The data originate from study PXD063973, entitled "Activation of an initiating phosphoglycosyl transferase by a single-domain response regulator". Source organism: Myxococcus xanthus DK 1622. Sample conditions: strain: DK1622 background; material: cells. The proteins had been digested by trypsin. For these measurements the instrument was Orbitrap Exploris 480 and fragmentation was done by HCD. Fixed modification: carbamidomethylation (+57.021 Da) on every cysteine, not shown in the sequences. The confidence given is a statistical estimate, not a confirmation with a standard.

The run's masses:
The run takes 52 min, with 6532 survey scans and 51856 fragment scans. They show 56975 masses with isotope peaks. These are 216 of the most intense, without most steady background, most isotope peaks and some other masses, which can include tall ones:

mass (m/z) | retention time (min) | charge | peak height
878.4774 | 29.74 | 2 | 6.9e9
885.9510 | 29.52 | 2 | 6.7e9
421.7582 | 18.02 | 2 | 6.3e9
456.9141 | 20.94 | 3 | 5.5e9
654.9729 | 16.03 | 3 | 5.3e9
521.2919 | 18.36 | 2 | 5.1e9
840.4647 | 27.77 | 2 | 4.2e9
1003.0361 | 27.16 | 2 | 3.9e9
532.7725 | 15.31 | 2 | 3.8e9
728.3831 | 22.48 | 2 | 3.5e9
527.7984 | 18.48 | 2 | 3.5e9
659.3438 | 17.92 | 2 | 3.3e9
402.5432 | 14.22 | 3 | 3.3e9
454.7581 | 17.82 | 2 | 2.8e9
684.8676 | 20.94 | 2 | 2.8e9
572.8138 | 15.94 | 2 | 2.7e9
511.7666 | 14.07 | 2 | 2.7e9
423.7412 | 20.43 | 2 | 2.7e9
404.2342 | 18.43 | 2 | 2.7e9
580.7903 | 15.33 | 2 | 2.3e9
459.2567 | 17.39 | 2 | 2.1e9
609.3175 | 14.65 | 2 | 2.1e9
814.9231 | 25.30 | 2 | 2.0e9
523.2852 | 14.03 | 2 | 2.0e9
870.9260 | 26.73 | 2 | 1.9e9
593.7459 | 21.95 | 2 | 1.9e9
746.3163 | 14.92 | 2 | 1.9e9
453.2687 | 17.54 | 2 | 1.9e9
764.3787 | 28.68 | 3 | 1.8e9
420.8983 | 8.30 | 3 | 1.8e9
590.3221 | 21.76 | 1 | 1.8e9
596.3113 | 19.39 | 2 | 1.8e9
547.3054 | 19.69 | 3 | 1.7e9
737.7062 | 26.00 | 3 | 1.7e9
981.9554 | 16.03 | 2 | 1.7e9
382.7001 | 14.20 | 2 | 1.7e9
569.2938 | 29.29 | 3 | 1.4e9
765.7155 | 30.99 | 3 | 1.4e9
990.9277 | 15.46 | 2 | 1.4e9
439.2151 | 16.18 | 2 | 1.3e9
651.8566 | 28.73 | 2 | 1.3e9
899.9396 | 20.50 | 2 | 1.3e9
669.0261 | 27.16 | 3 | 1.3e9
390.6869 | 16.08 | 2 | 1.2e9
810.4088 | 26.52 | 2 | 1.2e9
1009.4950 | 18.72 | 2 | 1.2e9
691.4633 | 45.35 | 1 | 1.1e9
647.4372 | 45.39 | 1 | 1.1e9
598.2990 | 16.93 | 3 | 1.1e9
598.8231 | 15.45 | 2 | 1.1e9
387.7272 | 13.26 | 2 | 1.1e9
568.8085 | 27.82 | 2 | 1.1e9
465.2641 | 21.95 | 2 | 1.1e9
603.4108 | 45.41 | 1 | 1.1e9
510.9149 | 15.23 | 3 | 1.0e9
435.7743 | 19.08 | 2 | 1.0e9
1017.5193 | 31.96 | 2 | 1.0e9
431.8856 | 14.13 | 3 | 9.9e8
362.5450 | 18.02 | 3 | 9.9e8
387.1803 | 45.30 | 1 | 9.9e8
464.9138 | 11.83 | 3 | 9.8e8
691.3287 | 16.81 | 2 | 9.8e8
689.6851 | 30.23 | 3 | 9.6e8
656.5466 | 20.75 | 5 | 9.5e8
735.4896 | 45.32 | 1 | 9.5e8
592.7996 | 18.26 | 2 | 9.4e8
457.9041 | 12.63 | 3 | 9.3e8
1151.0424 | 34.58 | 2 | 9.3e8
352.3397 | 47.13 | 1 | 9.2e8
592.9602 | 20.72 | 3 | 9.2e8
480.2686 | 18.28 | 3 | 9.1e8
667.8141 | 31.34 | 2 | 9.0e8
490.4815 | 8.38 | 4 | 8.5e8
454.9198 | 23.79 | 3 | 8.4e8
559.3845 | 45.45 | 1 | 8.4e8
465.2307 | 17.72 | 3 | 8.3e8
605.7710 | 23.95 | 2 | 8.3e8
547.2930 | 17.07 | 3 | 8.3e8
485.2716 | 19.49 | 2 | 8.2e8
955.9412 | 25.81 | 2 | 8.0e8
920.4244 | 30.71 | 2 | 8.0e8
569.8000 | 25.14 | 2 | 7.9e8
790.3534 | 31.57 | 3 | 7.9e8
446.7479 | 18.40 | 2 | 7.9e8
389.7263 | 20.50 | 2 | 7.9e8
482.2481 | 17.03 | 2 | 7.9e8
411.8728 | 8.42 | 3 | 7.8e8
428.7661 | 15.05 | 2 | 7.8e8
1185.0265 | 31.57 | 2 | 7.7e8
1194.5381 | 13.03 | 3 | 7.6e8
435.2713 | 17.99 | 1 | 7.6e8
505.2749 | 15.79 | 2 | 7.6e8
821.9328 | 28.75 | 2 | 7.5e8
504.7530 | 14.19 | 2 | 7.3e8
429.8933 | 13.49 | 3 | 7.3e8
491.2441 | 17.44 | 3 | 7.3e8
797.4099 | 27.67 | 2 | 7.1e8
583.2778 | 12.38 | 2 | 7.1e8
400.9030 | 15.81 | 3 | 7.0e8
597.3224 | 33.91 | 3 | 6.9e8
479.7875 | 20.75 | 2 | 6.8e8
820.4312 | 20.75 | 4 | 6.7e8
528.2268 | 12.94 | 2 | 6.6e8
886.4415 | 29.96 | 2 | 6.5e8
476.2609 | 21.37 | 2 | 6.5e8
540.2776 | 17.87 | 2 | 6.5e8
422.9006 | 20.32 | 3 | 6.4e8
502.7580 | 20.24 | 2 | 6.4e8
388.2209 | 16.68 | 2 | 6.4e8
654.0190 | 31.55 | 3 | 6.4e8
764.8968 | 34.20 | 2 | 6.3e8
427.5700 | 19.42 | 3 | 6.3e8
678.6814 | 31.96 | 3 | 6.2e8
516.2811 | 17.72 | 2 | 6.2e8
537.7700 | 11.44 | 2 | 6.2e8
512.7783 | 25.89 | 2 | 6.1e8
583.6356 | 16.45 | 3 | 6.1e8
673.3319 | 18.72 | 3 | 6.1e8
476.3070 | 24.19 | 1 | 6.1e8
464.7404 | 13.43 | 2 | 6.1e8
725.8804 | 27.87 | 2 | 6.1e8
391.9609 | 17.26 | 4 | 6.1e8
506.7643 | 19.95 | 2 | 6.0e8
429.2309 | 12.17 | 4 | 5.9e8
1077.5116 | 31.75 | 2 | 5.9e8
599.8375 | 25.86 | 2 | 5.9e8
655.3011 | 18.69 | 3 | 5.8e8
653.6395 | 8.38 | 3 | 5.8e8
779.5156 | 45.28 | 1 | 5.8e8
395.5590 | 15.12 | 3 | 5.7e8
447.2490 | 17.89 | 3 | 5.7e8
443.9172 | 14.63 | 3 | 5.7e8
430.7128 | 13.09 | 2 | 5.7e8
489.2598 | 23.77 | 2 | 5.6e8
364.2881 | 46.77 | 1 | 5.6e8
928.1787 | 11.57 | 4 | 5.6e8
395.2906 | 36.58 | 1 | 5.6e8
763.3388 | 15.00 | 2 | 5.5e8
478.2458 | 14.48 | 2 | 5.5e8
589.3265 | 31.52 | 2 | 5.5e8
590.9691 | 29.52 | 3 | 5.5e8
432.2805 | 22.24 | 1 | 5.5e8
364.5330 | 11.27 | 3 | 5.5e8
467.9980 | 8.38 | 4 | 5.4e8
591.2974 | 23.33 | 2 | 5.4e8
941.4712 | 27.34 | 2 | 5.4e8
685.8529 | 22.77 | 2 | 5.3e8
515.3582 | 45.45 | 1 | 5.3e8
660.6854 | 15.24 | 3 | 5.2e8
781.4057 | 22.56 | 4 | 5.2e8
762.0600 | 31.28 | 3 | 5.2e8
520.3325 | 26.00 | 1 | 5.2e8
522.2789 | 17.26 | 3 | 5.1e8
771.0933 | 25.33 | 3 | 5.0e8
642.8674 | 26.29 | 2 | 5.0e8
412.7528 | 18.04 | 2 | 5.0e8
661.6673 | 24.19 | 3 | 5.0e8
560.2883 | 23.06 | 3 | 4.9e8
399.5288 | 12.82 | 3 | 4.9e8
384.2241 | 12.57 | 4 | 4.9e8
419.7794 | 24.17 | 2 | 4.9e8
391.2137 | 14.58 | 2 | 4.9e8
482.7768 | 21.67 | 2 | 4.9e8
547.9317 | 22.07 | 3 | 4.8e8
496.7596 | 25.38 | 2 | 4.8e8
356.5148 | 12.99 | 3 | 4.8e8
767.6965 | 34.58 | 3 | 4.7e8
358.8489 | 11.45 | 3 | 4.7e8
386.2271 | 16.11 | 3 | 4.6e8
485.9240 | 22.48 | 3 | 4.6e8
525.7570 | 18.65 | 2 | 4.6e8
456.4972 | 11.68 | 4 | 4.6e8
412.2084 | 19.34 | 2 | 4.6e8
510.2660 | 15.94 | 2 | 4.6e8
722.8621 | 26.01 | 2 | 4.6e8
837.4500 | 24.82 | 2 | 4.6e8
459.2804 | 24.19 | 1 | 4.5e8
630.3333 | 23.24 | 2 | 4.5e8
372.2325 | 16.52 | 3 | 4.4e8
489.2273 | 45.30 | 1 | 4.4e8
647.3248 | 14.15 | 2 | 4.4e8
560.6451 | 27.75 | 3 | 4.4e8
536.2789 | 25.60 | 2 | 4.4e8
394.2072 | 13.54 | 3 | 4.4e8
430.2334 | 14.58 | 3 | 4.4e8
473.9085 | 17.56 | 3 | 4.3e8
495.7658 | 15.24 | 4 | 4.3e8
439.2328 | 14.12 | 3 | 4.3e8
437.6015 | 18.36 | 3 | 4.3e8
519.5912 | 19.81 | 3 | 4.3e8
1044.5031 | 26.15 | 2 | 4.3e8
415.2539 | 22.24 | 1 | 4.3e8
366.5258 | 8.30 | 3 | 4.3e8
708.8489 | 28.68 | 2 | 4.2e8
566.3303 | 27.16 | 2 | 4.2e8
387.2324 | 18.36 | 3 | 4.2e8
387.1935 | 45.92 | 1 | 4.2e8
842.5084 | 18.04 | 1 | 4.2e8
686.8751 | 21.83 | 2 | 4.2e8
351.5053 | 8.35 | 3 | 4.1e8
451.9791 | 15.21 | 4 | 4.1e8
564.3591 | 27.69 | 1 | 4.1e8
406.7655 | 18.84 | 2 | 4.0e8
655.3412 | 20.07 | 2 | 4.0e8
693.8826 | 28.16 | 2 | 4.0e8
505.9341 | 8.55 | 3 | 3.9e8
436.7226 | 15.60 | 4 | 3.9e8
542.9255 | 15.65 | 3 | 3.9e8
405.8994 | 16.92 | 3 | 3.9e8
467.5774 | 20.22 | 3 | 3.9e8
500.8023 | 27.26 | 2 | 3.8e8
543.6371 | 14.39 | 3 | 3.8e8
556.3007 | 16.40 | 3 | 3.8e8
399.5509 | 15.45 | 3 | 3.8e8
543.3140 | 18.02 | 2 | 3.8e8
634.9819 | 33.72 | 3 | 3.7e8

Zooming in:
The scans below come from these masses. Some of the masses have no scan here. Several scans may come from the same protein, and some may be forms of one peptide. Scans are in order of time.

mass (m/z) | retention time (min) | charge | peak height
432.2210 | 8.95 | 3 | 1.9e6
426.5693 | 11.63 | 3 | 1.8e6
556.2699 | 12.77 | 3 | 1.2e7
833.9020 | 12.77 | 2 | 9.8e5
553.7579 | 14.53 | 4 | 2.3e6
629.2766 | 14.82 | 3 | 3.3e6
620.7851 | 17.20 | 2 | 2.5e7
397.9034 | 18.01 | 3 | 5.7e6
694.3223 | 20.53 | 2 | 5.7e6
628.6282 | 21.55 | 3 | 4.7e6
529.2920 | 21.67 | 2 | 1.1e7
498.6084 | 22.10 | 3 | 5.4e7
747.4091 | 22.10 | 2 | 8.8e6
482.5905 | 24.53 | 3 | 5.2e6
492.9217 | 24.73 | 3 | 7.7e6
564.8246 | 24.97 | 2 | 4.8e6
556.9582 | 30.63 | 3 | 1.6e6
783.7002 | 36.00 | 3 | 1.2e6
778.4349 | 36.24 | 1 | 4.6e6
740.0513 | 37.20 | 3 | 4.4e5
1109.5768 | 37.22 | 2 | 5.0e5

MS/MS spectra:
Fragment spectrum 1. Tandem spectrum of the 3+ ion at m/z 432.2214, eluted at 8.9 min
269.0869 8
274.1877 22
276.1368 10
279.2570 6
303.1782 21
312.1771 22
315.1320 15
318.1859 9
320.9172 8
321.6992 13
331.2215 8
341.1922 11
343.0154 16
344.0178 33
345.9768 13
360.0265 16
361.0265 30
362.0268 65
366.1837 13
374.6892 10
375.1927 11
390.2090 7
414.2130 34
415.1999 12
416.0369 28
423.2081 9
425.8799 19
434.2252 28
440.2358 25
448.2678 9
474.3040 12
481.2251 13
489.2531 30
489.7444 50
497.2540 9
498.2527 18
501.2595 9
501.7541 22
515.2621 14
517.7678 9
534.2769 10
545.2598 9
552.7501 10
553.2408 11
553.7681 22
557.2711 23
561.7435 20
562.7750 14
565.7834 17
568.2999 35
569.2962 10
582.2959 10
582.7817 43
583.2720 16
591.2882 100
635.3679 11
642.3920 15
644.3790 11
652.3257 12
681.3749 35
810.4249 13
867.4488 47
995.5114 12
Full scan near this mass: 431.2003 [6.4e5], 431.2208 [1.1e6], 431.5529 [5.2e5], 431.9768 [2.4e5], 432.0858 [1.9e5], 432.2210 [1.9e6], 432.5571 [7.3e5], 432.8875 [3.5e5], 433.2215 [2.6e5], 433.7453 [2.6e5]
What each peak is: y2 +HR (312.1771), y3 +Q (440.2358), y4 +Q (568.2999), y5 +L (681.3749), y5^2+ (341.1922), y6 +E (810.4249), y7 +G (867.4488), y7^2+ (434.2252), y8 +Q (995.5114), y8^2+ (498.2527), y9^2+ +E (562.7750), y10^2+ +G (591.2882), y3-NH3 (423.2081), y4-NH3^2+ (276.1368), y8-H2O^2+ (489.2531), y8-NH3^2+ (489.7444), y9-H2O^2+ (553.7681), y10-NH3^2+ (582.7817), internal GEQ (315.1320)
Top candidate: LGEQGELQQHR - secure
Source protein: WD domain, G-beta repeat protein (MXAN_4130, Q1D4W8)

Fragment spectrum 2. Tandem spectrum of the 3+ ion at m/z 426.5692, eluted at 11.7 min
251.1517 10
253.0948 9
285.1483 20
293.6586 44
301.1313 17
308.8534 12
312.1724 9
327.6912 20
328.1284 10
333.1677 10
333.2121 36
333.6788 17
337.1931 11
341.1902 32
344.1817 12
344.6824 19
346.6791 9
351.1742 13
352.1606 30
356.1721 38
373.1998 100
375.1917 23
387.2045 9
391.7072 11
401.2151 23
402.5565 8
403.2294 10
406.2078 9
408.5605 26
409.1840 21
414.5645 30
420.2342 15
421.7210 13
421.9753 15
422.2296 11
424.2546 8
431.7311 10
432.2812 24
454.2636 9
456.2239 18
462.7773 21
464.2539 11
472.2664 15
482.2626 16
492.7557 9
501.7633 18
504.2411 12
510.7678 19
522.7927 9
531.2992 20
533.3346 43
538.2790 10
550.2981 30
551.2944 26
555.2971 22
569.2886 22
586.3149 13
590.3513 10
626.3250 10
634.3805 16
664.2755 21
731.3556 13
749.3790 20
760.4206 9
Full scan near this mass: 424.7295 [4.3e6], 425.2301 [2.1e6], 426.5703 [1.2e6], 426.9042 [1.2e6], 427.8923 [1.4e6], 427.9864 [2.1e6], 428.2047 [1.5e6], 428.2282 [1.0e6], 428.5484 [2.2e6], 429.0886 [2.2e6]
What each peak is: y3 +SVK (333.2121), y4 +V (432.2812), y5 +T (533.3346), y6 +T (634.3805), y7-H2O^2+ (337.1931), y8-H2O (760.4206), b4-H2O (482.2626), b5-H2O (569.2886), b5-H2O^2+ (285.1483), b6-H2O (626.3250)
Top candidate: EKLESGTTVSVK - probable
Source protein: WD domain, G-beta repeat protein (MXAN_4130, Q1D4W8)

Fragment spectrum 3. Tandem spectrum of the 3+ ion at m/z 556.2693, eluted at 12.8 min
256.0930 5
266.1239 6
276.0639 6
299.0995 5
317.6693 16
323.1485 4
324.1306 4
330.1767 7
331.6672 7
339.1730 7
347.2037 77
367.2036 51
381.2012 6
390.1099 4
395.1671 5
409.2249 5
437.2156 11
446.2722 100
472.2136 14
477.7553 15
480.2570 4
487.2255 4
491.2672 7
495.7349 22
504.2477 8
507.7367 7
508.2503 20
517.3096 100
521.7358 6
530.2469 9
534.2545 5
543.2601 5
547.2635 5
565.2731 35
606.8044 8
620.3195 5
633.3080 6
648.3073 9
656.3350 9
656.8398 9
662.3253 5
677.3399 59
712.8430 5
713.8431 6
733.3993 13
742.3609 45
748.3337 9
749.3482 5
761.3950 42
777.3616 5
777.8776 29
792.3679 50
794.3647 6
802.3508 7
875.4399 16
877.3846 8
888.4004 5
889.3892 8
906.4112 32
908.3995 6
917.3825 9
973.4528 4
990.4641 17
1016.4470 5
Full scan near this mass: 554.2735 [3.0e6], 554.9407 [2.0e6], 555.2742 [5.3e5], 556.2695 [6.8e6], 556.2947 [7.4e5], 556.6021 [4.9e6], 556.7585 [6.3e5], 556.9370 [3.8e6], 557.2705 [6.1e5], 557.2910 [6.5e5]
What each peak is: y3 +TAR (347.2037), y4 +V (446.2722), y5 +A (517.3096), y6 +C (677.3399), y6^2+ (339.1730), y7 +D (792.3679), y8 +N (906.4112), y14^2+ (712.8430), y15^2+ +E (777.3616), b4 (437.2156), b5 +A (508.2503), b6 +G (565.2731), b7 +P (662.3253), b7^2+ (331.6672), b8 +V (761.3950), b8^2+ (381.2012), b9 +N (875.4399), b10 +D (990.4641), b10^2+ (495.7349), y3-NH3 (330.1767), y8-H2O (888.4004), y8-NH3 (889.3892), y10-NH3^2+ (543.2601), b6-H2O (547.2635), b10-NH3^2+ (487.2255), a5 (480.2570), a8 (733.3993), internal GHA (266.1239), internal DC (276.0639), internal GHAG (323.1485), internal EGH (324.1306), internal NDC (390.1099), internal EGHA (395.1671)
Top candidate: LEGHAGPVNDCAVTAR - secure
Source protein: WD domain, G-beta repeat protein (MXAN_4130, Q1D4W8)

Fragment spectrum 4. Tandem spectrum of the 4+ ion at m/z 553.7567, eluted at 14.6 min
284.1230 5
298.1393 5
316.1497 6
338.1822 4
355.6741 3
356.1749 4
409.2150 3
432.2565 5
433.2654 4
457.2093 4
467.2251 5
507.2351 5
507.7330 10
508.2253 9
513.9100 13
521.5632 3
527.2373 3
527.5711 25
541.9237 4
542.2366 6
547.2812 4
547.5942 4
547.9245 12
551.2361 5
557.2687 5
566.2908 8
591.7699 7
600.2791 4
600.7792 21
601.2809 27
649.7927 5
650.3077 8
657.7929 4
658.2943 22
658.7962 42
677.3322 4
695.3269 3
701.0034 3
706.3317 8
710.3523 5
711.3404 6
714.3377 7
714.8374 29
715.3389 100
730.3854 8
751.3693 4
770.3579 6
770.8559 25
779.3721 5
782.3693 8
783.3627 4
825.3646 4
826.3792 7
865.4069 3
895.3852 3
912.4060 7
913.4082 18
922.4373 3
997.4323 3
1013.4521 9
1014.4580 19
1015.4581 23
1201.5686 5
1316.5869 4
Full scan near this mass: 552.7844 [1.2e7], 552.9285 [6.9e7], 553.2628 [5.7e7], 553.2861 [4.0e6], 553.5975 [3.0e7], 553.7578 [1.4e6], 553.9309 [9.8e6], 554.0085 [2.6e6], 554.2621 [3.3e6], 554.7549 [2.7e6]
What each peak is: y2 +YR (338.1822), y3 +E (467.2251), y4 +V (566.2908), y5 +E (695.3269), y6 +S (782.3693), y7 +M (913.4082), y7^2+ (457.2093), b10^2+ (551.2361), b11^2+ +V (600.7792), b12^2+ +V (650.3077), y5-H2O (677.3322), y7-H2O (895.3852), b10-H2O^2+ (542.2366), b11-H2O^2+ (591.7699), b11^2+ M+1 (601.2809)
Top candidate: VHGTSEHHDTVVMSEVEYR - probable
Source protein: WD domain, G-beta repeat protein (MXAN_4130, Q1D4W8)
Looks chimeric with: TQIDSVTSDYDREK/3 at m/z 552.93, with y3 (432.2565), y4 (547.2812), y7 (912.4060), y8 (1013.4521)

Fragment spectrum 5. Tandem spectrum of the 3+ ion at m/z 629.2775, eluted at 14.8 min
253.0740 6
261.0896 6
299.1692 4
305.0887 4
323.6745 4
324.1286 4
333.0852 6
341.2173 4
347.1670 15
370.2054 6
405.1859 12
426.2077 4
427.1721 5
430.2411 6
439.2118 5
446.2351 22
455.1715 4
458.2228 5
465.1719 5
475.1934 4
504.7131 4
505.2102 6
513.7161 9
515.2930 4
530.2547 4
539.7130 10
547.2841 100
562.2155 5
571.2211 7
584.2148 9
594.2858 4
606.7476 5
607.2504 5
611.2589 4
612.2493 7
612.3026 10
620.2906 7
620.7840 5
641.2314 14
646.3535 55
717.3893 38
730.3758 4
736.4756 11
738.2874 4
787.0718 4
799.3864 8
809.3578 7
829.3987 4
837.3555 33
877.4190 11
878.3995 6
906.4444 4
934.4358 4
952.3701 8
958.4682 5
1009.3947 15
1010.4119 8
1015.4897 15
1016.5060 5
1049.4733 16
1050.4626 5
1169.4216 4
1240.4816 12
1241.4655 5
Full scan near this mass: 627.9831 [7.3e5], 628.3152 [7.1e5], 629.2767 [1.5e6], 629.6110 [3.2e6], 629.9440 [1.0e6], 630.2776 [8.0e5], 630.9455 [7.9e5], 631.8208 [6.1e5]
What each peak is: y3 +DGR (347.1670), y4 +V (446.2351), y5 +T (547.2841), y6 +V (646.3535), y6^2+ (323.6745), y7 +A (717.3893), y8 +C (877.4190), y8^2+ (439.2118), y9 +G (934.4358), y10 +N(deam) (1049.4733), b2 +ME (261.0896), b4 +GH (455.1715), b5 +E (584.2148), b6 +G (641.2314), b7 +P (738.2874), b8 +V (837.3555), b9 +N(deam) (952.3701), b10 +G (1009.3947), b10^2+ (505.2102), b11 +C (1169.4216), b12 +A (1240.4816), y5-NH3 (530.2547), a4 (427.1721), a8 (809.3578), internal EGH (324.1286), internal N(deam)GC (333.0852)
Top candidate: MEGHEGPVN(deam)GCAVTVDGR - secure
Source protein: WD domain, G-beta repeat protein (MXAN_4130, Q1D4W8)

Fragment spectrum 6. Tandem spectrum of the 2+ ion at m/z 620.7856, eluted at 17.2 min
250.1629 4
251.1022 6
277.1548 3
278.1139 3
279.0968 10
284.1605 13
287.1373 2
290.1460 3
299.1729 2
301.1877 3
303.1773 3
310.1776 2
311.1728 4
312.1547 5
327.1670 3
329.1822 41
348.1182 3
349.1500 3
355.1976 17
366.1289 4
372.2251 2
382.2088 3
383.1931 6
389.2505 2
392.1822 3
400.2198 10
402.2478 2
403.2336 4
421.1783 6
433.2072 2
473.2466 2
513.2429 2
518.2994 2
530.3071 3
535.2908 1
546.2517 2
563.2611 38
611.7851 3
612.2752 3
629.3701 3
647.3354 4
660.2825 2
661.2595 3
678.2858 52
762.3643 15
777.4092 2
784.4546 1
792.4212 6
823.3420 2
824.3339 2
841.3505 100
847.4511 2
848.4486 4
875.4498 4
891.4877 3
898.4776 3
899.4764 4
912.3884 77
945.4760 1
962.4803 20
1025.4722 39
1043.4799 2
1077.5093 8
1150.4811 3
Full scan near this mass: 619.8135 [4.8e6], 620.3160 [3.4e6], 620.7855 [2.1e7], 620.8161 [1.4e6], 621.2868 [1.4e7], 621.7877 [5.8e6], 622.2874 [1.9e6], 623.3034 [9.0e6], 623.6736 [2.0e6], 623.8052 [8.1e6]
What each peak is: y3 +TIR (389.2505), y4 +E (518.2994), y5 +E (647.3354), y6 +D (762.3643), y7 +L (875.4498), y8 +S (962.4803), y9 +D (1077.5093), b2 +YD (279.0968), b3 +S (366.1289), y3-NH3 (372.2251), b3-H2O (348.1182), a2 (251.1022), parent-H2O^2+ (611.7851), parent-NH3^2+ (612.2752)
Top candidate: YDSLDEETIR - probable
Source protein: WD domain, G-beta repeat protein (MXAN_4130, Q1D4W8)
Looks chimeric with: YLDAM(ox)VQVQR/2 at m/z 619.81, with b2 (277.1548), y2 (303.1773), b3 (392.1822), y3 (402.2478), y4 (530.3071), y5 (629.3701), y7 (847.4511)

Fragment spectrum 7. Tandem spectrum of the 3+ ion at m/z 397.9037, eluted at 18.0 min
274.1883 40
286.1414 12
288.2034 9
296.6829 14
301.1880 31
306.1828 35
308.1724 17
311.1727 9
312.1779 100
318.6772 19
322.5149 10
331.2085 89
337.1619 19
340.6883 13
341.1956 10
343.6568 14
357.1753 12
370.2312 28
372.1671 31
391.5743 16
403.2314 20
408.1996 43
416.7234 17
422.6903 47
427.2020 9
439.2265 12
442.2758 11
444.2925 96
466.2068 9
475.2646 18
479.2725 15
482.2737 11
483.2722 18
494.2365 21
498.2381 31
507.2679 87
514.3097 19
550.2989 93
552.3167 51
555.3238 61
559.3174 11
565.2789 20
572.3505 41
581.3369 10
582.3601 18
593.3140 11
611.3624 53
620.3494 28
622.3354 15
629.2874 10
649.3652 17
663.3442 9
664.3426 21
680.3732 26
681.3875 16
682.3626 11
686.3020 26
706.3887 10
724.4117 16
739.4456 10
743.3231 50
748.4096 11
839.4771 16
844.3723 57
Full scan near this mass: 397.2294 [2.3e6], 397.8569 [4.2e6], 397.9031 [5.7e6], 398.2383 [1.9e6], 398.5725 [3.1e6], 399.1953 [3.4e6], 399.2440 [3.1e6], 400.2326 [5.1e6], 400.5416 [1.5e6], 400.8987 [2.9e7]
What each peak is: y2 +VR (274.1883), y3 +G (331.2085), y4 +L (444.2925), y5 +Q (572.3505), b3 +AQH (337.1619), b4 +A (408.1996), b5 +V (507.2679), b6 +I (620.3494), b7 +Q (748.4096), y5-NH3 (555.3238), y10-NH3^2+ (552.3167), a5 (479.2725), internal HAV (308.1724)
Top candidate: AQHAVIQLGVR - secure
Source protein: WD domain, G-beta repeat protein (MXAN_4130, Q1D4W8)
Looks chimeric with: FSITGGMADHR/3 at m/z 397.86, with y2 (312.1779), y3 (427.2020), y4 (498.2381), y6 (686.3020), y7 (743.3231), y8 (844.3723)

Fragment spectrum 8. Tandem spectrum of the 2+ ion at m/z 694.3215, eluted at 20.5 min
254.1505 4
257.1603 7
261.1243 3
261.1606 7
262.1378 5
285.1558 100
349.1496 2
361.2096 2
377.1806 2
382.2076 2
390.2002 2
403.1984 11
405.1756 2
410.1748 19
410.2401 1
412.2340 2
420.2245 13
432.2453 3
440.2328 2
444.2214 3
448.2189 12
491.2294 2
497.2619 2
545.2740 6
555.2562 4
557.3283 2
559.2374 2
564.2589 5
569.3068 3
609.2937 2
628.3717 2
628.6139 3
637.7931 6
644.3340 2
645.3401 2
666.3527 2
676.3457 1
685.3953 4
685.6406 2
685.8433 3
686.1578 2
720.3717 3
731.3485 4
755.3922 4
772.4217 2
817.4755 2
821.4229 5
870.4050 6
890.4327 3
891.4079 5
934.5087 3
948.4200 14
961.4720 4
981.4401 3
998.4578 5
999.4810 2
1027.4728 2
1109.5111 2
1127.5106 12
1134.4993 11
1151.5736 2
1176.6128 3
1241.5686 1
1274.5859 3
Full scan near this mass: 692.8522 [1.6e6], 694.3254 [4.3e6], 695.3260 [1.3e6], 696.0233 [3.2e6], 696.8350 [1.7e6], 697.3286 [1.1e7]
What each peak is: y4 (444.2214), y5 +T (545.2740), y6 +V (644.3340), y8 +CS (891.4079), y9 +G (948.4200), y10 +W (1134.4993), b3 +GPV (254.1505), b4 +W (440.2328), y10-NH3^2+ (559.2374), a4 (412.2340)
Top candidate: GPVWGCSVTPDGR - probable
Source protein: WD domain, G-beta repeat protein (MXAN_4130, Q1D4W8)

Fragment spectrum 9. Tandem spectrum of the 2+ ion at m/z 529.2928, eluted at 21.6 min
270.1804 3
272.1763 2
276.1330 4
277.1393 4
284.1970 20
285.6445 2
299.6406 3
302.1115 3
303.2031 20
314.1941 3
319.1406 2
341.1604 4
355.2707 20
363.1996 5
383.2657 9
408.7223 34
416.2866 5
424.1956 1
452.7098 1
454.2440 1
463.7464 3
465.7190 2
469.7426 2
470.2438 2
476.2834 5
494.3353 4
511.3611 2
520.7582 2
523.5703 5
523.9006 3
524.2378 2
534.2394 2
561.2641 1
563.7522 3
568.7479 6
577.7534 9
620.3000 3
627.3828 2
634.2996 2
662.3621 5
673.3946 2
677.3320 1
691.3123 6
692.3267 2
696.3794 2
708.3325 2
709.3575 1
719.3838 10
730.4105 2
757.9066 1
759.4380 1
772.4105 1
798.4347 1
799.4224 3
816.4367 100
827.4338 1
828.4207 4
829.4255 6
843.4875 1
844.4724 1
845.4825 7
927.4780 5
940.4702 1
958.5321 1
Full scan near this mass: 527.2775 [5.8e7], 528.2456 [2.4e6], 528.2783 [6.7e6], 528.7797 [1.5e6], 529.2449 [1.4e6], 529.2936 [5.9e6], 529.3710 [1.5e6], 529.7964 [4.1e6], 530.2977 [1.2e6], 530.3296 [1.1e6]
What each peak is: y3 +TSR (363.1996), y4 +I (476.2834), y5 +W (662.3621), y6 +G (719.3838), y7 +P (816.4367), y7^2+ (408.7223), y8-H2O^2+ (463.7464), internal PGW (341.1604), internal PGWI (454.2440)
Top candidate: LQPGWITSR - secure
Source protein: Large ribosomal subunit protein uL16 (rplP, Q1D768)

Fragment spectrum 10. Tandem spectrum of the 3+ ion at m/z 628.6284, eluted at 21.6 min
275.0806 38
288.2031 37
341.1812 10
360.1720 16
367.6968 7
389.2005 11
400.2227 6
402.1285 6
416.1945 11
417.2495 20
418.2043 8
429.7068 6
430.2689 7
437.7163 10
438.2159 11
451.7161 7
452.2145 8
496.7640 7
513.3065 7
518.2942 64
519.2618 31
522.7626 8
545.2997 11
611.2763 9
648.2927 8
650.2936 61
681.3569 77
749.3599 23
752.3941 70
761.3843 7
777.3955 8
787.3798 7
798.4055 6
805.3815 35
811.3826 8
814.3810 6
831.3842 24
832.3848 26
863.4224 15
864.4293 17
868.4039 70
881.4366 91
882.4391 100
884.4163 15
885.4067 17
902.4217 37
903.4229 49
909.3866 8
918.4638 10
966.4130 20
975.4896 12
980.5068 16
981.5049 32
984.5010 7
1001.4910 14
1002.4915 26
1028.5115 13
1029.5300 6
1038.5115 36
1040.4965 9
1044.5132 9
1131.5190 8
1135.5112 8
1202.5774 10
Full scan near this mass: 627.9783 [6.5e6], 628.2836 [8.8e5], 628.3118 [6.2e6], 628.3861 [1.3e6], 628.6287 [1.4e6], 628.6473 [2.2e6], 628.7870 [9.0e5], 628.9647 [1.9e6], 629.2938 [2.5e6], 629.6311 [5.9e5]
What each peak is: y4 (418.2043), y6 +MT (650.2936), y7 +V (749.3599), y8 +C (909.3866), y9 +G (966.4130), b8 (805.3815), b9 +L (918.4638), b10 +G (975.4896), b11 +C (1135.5112), b8-H2O (787.3798)
Top candidate: LEGHDGPVLGCVMTADGR - probable
Source protein: WD domain, G-beta repeat protein (MXAN_4130, Q1D4W8)

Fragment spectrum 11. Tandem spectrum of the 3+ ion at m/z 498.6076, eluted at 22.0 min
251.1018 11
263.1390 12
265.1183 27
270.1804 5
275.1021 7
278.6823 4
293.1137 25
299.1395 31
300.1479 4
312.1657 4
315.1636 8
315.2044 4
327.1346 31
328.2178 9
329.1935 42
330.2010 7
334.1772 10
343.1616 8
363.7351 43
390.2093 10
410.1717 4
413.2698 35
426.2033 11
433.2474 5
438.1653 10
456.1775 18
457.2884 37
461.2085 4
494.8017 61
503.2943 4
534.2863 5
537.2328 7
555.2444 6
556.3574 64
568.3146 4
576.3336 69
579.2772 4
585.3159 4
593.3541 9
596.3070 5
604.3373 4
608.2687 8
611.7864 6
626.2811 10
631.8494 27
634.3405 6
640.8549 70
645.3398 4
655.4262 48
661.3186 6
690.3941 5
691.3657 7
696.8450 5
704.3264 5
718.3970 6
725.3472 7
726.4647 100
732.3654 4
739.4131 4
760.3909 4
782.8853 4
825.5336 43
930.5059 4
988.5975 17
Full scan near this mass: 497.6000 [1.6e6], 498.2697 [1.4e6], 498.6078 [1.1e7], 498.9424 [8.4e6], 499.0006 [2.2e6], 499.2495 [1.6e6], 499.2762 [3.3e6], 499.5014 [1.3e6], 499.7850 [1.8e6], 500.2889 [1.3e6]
What each peak is: y3 +PGR (329.1935), y4 +K (457.2884), y5 +V (556.3574), y5^2+ (278.6823), y6 +V (655.4262), y6^2+ (328.2178), y7 +A (726.4647), y7^2+ (363.7351), y8 +V (825.5336), y8^2+ (413.2698), y9 +Y (988.5975), y9^2+ (494.8017), y10^2+ +Y (576.3336), y11^2+ +E (640.8549), y12^2+ +V (690.3941), b4 (343.1616), b12^2+ (631.8494), y3-NH3 (312.1657), internal YV (263.1390), internal EY-CO (265.1183), internal VAV (270.1804), internal EY-H2O (275.1021), internal EY (293.1137), internal YY-CO (299.1395), internal YY (327.1346), internal YVA (334.1772), internal YYV (426.2033), internal YVAV (433.2474), internal EYY-H2O (438.1653), internal EYY (456.1775), internal VEYY (555.2444)
Top candidate: GGVEYYVAVVKPGR - secure
Source protein: Large ribosomal subunit protein uL16 (rplP, Q1D768)

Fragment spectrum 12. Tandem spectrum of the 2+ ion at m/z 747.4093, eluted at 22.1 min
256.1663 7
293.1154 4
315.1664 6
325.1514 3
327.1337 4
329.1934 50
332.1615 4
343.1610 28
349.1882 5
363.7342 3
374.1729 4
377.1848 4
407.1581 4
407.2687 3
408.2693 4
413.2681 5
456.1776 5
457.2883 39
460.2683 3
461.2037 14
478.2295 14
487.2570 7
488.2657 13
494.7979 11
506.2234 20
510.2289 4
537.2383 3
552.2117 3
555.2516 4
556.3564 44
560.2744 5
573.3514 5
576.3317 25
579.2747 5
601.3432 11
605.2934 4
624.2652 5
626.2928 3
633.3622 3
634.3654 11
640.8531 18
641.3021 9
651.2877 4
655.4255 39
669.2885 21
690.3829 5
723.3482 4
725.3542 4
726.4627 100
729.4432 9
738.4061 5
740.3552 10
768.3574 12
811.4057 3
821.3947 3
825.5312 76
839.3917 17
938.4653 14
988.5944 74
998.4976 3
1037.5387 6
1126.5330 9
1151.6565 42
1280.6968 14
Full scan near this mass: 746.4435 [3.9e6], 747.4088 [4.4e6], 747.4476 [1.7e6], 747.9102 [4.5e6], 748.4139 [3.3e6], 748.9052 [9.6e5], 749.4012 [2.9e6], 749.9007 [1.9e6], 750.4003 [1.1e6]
Same neutral mass as scan 11, in a different charge state and at about the same time. The peaks in common include scan 11's y7^2+, y8, y8^2+, y9, y9^2+, y10^2+, y11^2+ and y12^2+.
What each peak is: y3 +PGR (329.1934), y4 +K (457.2883), y5 +V (556.3564), y6 +V (655.4255), y7 +A (726.4627), y7^2+ (363.7342), y8 +V (825.5312), y8^2+ (413.2681), y9 +Y (988.5944), y9^2+ (494.7979), y10 +Y (1151.6565), y10^2+ (576.3317), y11 +E (1280.6968), y11^2+ (640.8531), y12^2+ +V (690.3829), b4 (343.1610), b5 +Y (506.2234), b6 +Y (669.2885), b7 +V (768.3574), b8 +A (839.3917), b9 +V (938.4653), b10 +V (1037.5387), b4-H2O (325.1514), a4 (315.1664), a5 (478.2295), parent-H2O^2+ (738.4061), internal EY (293.1154), internal YY (327.1337), internal EYY (456.1776)
Top candidate: GGVEYYVAVVKPGR - secure
Source protein: Large ribosomal subunit protein uL16 (rplP, Q1D768)

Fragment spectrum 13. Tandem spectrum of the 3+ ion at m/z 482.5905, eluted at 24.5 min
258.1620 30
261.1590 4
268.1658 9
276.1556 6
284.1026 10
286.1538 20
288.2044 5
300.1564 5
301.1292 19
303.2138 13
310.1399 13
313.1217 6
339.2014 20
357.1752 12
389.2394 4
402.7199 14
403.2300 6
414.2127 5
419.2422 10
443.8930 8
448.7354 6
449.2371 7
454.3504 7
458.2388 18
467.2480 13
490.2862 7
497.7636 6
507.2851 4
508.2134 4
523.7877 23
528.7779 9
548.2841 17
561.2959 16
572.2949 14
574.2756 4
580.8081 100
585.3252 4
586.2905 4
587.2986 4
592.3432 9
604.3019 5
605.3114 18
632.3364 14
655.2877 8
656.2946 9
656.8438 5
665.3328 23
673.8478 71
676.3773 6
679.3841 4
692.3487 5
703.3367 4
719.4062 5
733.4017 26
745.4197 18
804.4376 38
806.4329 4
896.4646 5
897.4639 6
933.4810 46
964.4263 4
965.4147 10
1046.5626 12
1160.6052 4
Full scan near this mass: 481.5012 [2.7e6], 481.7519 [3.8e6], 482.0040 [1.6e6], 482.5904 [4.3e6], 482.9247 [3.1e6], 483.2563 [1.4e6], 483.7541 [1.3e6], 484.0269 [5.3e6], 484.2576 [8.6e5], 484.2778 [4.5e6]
What each peak is: y3 +LMR (419.2422), y4 +E (548.2841), y5 +K (676.3773), y6 +G (733.4017), y7 +A (804.4376), y7^2+ (402.7199), y8 +E (933.4810), y8^2+ (467.2480), y9 +L (1046.5626), y9^2+ (523.7877), y10 +N (1160.6052), y10^2+ (580.8081), y11^2+ +W (673.8478), b2 +VW (286.1538), y8-H2O^2+ (458.2388), y10-NH3^2+ (572.2949), y11-NH3^2+ (665.3328), a2 (258.1620), internal WN (301.1292), internal NLE (357.1752), internal WNL (414.2127)
Top candidate: VWNLEAGKELMR - secure
Source protein: WD domain, G-beta repeat protein (MXAN_4130, Q1D4W8)
Looks chimeric with: KIPDSAHFPPDIDTLEK/4 at m/z 481.50, with y2 (276.1556), y3 (389.2394), y4 (490.2862), y5 (605.3114), b8 (896.4646)

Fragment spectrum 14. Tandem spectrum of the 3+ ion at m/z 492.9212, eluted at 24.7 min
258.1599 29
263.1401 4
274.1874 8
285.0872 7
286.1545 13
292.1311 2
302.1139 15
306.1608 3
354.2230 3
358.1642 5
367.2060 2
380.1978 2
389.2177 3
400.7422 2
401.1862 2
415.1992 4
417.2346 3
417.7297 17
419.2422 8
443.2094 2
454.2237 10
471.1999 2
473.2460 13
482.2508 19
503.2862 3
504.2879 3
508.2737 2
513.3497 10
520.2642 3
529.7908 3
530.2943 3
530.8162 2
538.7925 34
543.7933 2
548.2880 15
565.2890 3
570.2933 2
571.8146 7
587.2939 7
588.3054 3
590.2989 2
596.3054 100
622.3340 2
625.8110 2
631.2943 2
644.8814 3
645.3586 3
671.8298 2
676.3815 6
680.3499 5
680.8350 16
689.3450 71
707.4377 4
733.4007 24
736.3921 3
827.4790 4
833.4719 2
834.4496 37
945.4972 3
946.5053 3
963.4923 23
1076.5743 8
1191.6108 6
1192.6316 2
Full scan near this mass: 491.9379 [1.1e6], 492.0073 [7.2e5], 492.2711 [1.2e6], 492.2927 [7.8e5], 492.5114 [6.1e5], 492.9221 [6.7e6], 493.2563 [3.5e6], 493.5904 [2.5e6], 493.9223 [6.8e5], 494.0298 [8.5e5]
What each peak is: y2 +MR (306.1608), y3 +L (419.2422), y4 +E (548.2880), y5 +K (676.3815), y6 +G (733.4007), y6^2+ (367.2060), y7 +T (834.4496), y7^2+ (417.7297), y8 +E (963.4923), y8^2+ (482.2508), y9 +L (1076.5743), y9^2+ (538.7925), y10 +D (1191.6108), y10^2+ (596.3054), y11^2+ +W (689.3450), b2 +VW (286.1545), b3 +D (401.1862), y8-H2O (945.4972), y8-H2O^2+ (473.2460), y9-H2O^2+ (529.7908), y10-H2O^2+ (587.2939), y11-H2O^2+ (680.3499), y11-NH3^2+ (680.8350), a2 (258.1599), internal WD (302.1139), internal DLE (358.1642), internal WDL (415.1992), y9-H2O^2+ M+1 (530.2943), y8-H2O M+1 (946.5053)
Top candidate: VWDLETGKELMR - secure
Source protein: WD domain, G-beta repeat protein (MXAN_4130, Q1D4W8)

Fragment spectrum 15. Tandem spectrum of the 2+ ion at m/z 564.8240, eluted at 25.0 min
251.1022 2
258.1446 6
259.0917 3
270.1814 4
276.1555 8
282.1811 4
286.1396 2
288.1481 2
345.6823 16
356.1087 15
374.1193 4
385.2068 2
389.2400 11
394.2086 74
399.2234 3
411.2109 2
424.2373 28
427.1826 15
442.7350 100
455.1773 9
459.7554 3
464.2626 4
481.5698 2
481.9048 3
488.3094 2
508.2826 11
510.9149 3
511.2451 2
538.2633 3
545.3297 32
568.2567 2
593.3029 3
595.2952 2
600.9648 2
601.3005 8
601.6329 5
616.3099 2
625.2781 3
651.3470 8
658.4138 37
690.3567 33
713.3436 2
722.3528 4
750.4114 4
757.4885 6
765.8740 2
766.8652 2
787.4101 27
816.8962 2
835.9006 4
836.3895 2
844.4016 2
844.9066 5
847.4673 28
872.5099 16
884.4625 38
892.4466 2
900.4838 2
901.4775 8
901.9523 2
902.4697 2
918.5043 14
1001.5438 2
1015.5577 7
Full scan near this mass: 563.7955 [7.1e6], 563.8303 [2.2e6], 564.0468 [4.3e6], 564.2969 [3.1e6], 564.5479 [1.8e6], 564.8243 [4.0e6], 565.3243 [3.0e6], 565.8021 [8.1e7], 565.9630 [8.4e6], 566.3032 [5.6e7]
What each peak is: y4 (538.2633), y5 +L (651.3470), y6 +V (750.4114), y7 +P (847.4673), y7^2+ (424.2373), y8 +A (918.5043), y8^2+ (459.7554), y9 +P (1015.5577), y9^2+ (508.2826), b3 +IPA (282.1811), y8-NH3 (901.4775)
Top candidate: IPAPVLEAYR - secure
Source protein: WD domain, G-beta repeat protein (MXAN_4130, Q1D4W8)
Looks chimeric with: EEDVLGVIEK/2 at m/z 565.80, with b2 (259.0917), y2 (276.1555), b3 (374.1193), y3 (389.2400), y4 (488.3094), y5 (545.3297), y6 (658.4138), y8 (872.5099)

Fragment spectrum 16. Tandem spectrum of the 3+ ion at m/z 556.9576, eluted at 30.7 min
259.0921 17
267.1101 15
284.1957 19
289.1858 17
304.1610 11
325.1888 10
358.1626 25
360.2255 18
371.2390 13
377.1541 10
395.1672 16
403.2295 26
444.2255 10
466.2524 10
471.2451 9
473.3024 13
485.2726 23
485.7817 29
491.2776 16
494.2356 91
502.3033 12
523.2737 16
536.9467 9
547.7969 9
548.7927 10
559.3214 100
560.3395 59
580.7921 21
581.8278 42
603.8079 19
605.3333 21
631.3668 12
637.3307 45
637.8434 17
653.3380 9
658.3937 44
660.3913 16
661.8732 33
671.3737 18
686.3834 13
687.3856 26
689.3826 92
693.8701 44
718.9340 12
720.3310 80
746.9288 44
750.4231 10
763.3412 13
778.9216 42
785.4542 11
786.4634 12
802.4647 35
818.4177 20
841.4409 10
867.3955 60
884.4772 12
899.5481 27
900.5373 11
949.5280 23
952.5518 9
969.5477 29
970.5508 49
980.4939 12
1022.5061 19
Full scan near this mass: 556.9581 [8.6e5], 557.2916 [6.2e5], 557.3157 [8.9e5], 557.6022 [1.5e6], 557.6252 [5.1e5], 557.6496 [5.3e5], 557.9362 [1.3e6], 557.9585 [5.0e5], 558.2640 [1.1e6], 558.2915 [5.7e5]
What each peak is: y3 +AAK (289.1858), y4 +A (360.2255), y5 +L (473.3024), y6 +S (560.3395), y7 +E (689.3826), y8 +L (802.4647), y9 +F (949.5280), y12^2+ +VPE (637.8434), b2 +HE (267.1101), b3 +Q (395.1672), b4 +V (494.2356), b6 +PE (720.3310), b7 +F (867.3955), b8 +L (980.4939), y7-H2O (671.3737), y8-NH3 (785.4542), b3-H2O (377.1541), internal QVP (325.1888)
Top candidate: HEQVPEFLESLAAAK - secure
Source protein: WD domain, G-beta repeat protein (MXAN_4130, Q1D4W8)
Looks chimeric with: GEYDLAGFCVGVVER/3 at m/z 557.60, with y2 (304.1610), y3 (403.2295), y5 (559.3214), y7 (818.4177), y9 (1022.5061)

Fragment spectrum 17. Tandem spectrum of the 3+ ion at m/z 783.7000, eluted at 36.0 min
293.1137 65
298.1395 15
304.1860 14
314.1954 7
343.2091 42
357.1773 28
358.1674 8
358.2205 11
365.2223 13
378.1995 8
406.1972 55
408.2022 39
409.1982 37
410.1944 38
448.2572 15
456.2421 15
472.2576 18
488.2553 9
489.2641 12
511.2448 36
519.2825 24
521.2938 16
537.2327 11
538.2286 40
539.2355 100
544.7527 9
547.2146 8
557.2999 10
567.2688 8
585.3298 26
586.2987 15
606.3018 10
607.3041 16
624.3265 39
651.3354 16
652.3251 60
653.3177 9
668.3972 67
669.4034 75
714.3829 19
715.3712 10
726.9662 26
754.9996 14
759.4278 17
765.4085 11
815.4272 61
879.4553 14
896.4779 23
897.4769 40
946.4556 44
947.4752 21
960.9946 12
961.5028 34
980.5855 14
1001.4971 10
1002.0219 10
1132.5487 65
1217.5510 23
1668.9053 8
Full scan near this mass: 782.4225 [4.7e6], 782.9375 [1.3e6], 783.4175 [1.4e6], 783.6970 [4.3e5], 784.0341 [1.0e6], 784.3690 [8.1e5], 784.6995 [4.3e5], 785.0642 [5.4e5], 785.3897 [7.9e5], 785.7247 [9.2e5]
What each peak is: y3 +PAR (343.2091), y4 +E (472.2576), y5 +I (585.3298), y6 +E (714.3829), y7 +T (815.4272), y8 +M (946.4556), y9 +W (1132.5487), b5 (547.2146), b12 (1217.5510), b3-H2O (298.1395)
Top candidate: DTVCAGDTLGNIWMTEIEPAR - probable
Source protein: WD domain, G-beta repeat protein (MXAN_4130, Q1D4W8)

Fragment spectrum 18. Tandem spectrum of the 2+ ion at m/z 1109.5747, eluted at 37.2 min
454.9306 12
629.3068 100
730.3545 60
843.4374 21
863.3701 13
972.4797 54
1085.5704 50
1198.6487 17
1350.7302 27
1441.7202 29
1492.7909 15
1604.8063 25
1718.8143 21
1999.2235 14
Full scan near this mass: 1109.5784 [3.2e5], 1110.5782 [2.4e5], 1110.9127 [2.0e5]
What each peak is: y5 (629.3068), y6 +T (730.3545), y7 +L (843.4374), y8 +E (972.4797), y9 +L (1085.5704), y10 +L (1198.6487), y13 +YDQ (1604.8063)
Top candidate: AILTTNYDQLLELTPEMPR - secure
Source protein: WD domain, G-beta repeat protein (MXAN_4130, Q1D4W8)

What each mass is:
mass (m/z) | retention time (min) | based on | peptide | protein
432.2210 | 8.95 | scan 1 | LGEQGELQQHR | WD domain, G-beta repeat protein (Q1D4W8)
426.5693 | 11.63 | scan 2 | EKLESGTTVSVK | WD domain, G-beta repeat protein (Q1D4W8)
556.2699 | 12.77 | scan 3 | LEGHAGPVNDCAVTAR | WD domain, G-beta repeat protein (Q1D4W8)
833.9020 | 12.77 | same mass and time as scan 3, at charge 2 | LEGHAGPVNDCAVTAR | WD domain, G-beta repeat protein (Q1D4W8)
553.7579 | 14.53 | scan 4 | VHGTSEHHDTVVMSEVEYR | WD domain, G-beta repeat protein (Q1D4W8)
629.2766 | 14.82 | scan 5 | MEGHEGPVN(deam)GCAVTVDGR | WD domain, G-beta repeat protein (Q1D4W8)
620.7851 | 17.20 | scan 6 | YDSLDEETIR | WD domain, G-beta repeat protein (Q1D4W8)
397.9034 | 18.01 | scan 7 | AQHAVIQLGVR | WD domain, G-beta repeat protein (Q1D4W8)
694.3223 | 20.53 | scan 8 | GPVWGCSVTPDGR | WD domain, G-beta repeat protein (Q1D4W8)
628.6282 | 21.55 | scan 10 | LEGHDGPVLGCVMTADGR | WD domain, G-beta repeat protein (Q1D4W8)
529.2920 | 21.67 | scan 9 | LQPGWITSR | rplP
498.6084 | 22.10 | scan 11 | GGVEYYVAVVKPGR | rplP
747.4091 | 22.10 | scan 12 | GGVEYYVAVVKPGR | rplP
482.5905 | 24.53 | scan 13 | VWNLEAGKELMR | WD domain, G-beta repeat protein (Q1D4W8)
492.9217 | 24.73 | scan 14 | VWDLETGKELMR | WD domain, G-beta repeat protein (Q1D4W8)
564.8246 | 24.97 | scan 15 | IPAPVLEAYR | WD domain, G-beta repeat protein (Q1D4W8)
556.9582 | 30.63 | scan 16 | HEQVPEFLESLAAAK | WD domain, G-beta repeat protein (Q1D4W8)
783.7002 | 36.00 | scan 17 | DTVCAGDTLGNIWMTEIEPAR | WD domain, G-beta repeat protein (Q1D4W8)
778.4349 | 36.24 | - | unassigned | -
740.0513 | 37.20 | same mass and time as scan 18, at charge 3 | AILTTNYDQLLELTPEMPR | WD domain, G-beta repeat protein (Q1D4W8)
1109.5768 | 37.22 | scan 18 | AILTTNYDQLLELTPEMPR | WD domain, G-beta repeat protein (Q1D4W8)

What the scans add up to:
- Scans 1, 2, 3, 4, 5, 6, 7, 8, 10, 13, 14, 15, 16, 17 and 18: 15 peptides of WD domain, G-beta repeat protein (MXAN_4130, Q1D4W8). These scans cover residues 376-386, 622-634, 699-716, 892-919, 933-944, 986-1003, 1082-1102, 1111-1132, 1171-1180, 1228-1257, 1283-1301 and 1382-1396 of its 1399 residues.
- Scans 9, 11 and 12: 2 peptides of Large ribosomal subunit protein uL16 (rplP, Q1D768). These scans cover residues 37-45 and 88-101 of its 139 residues.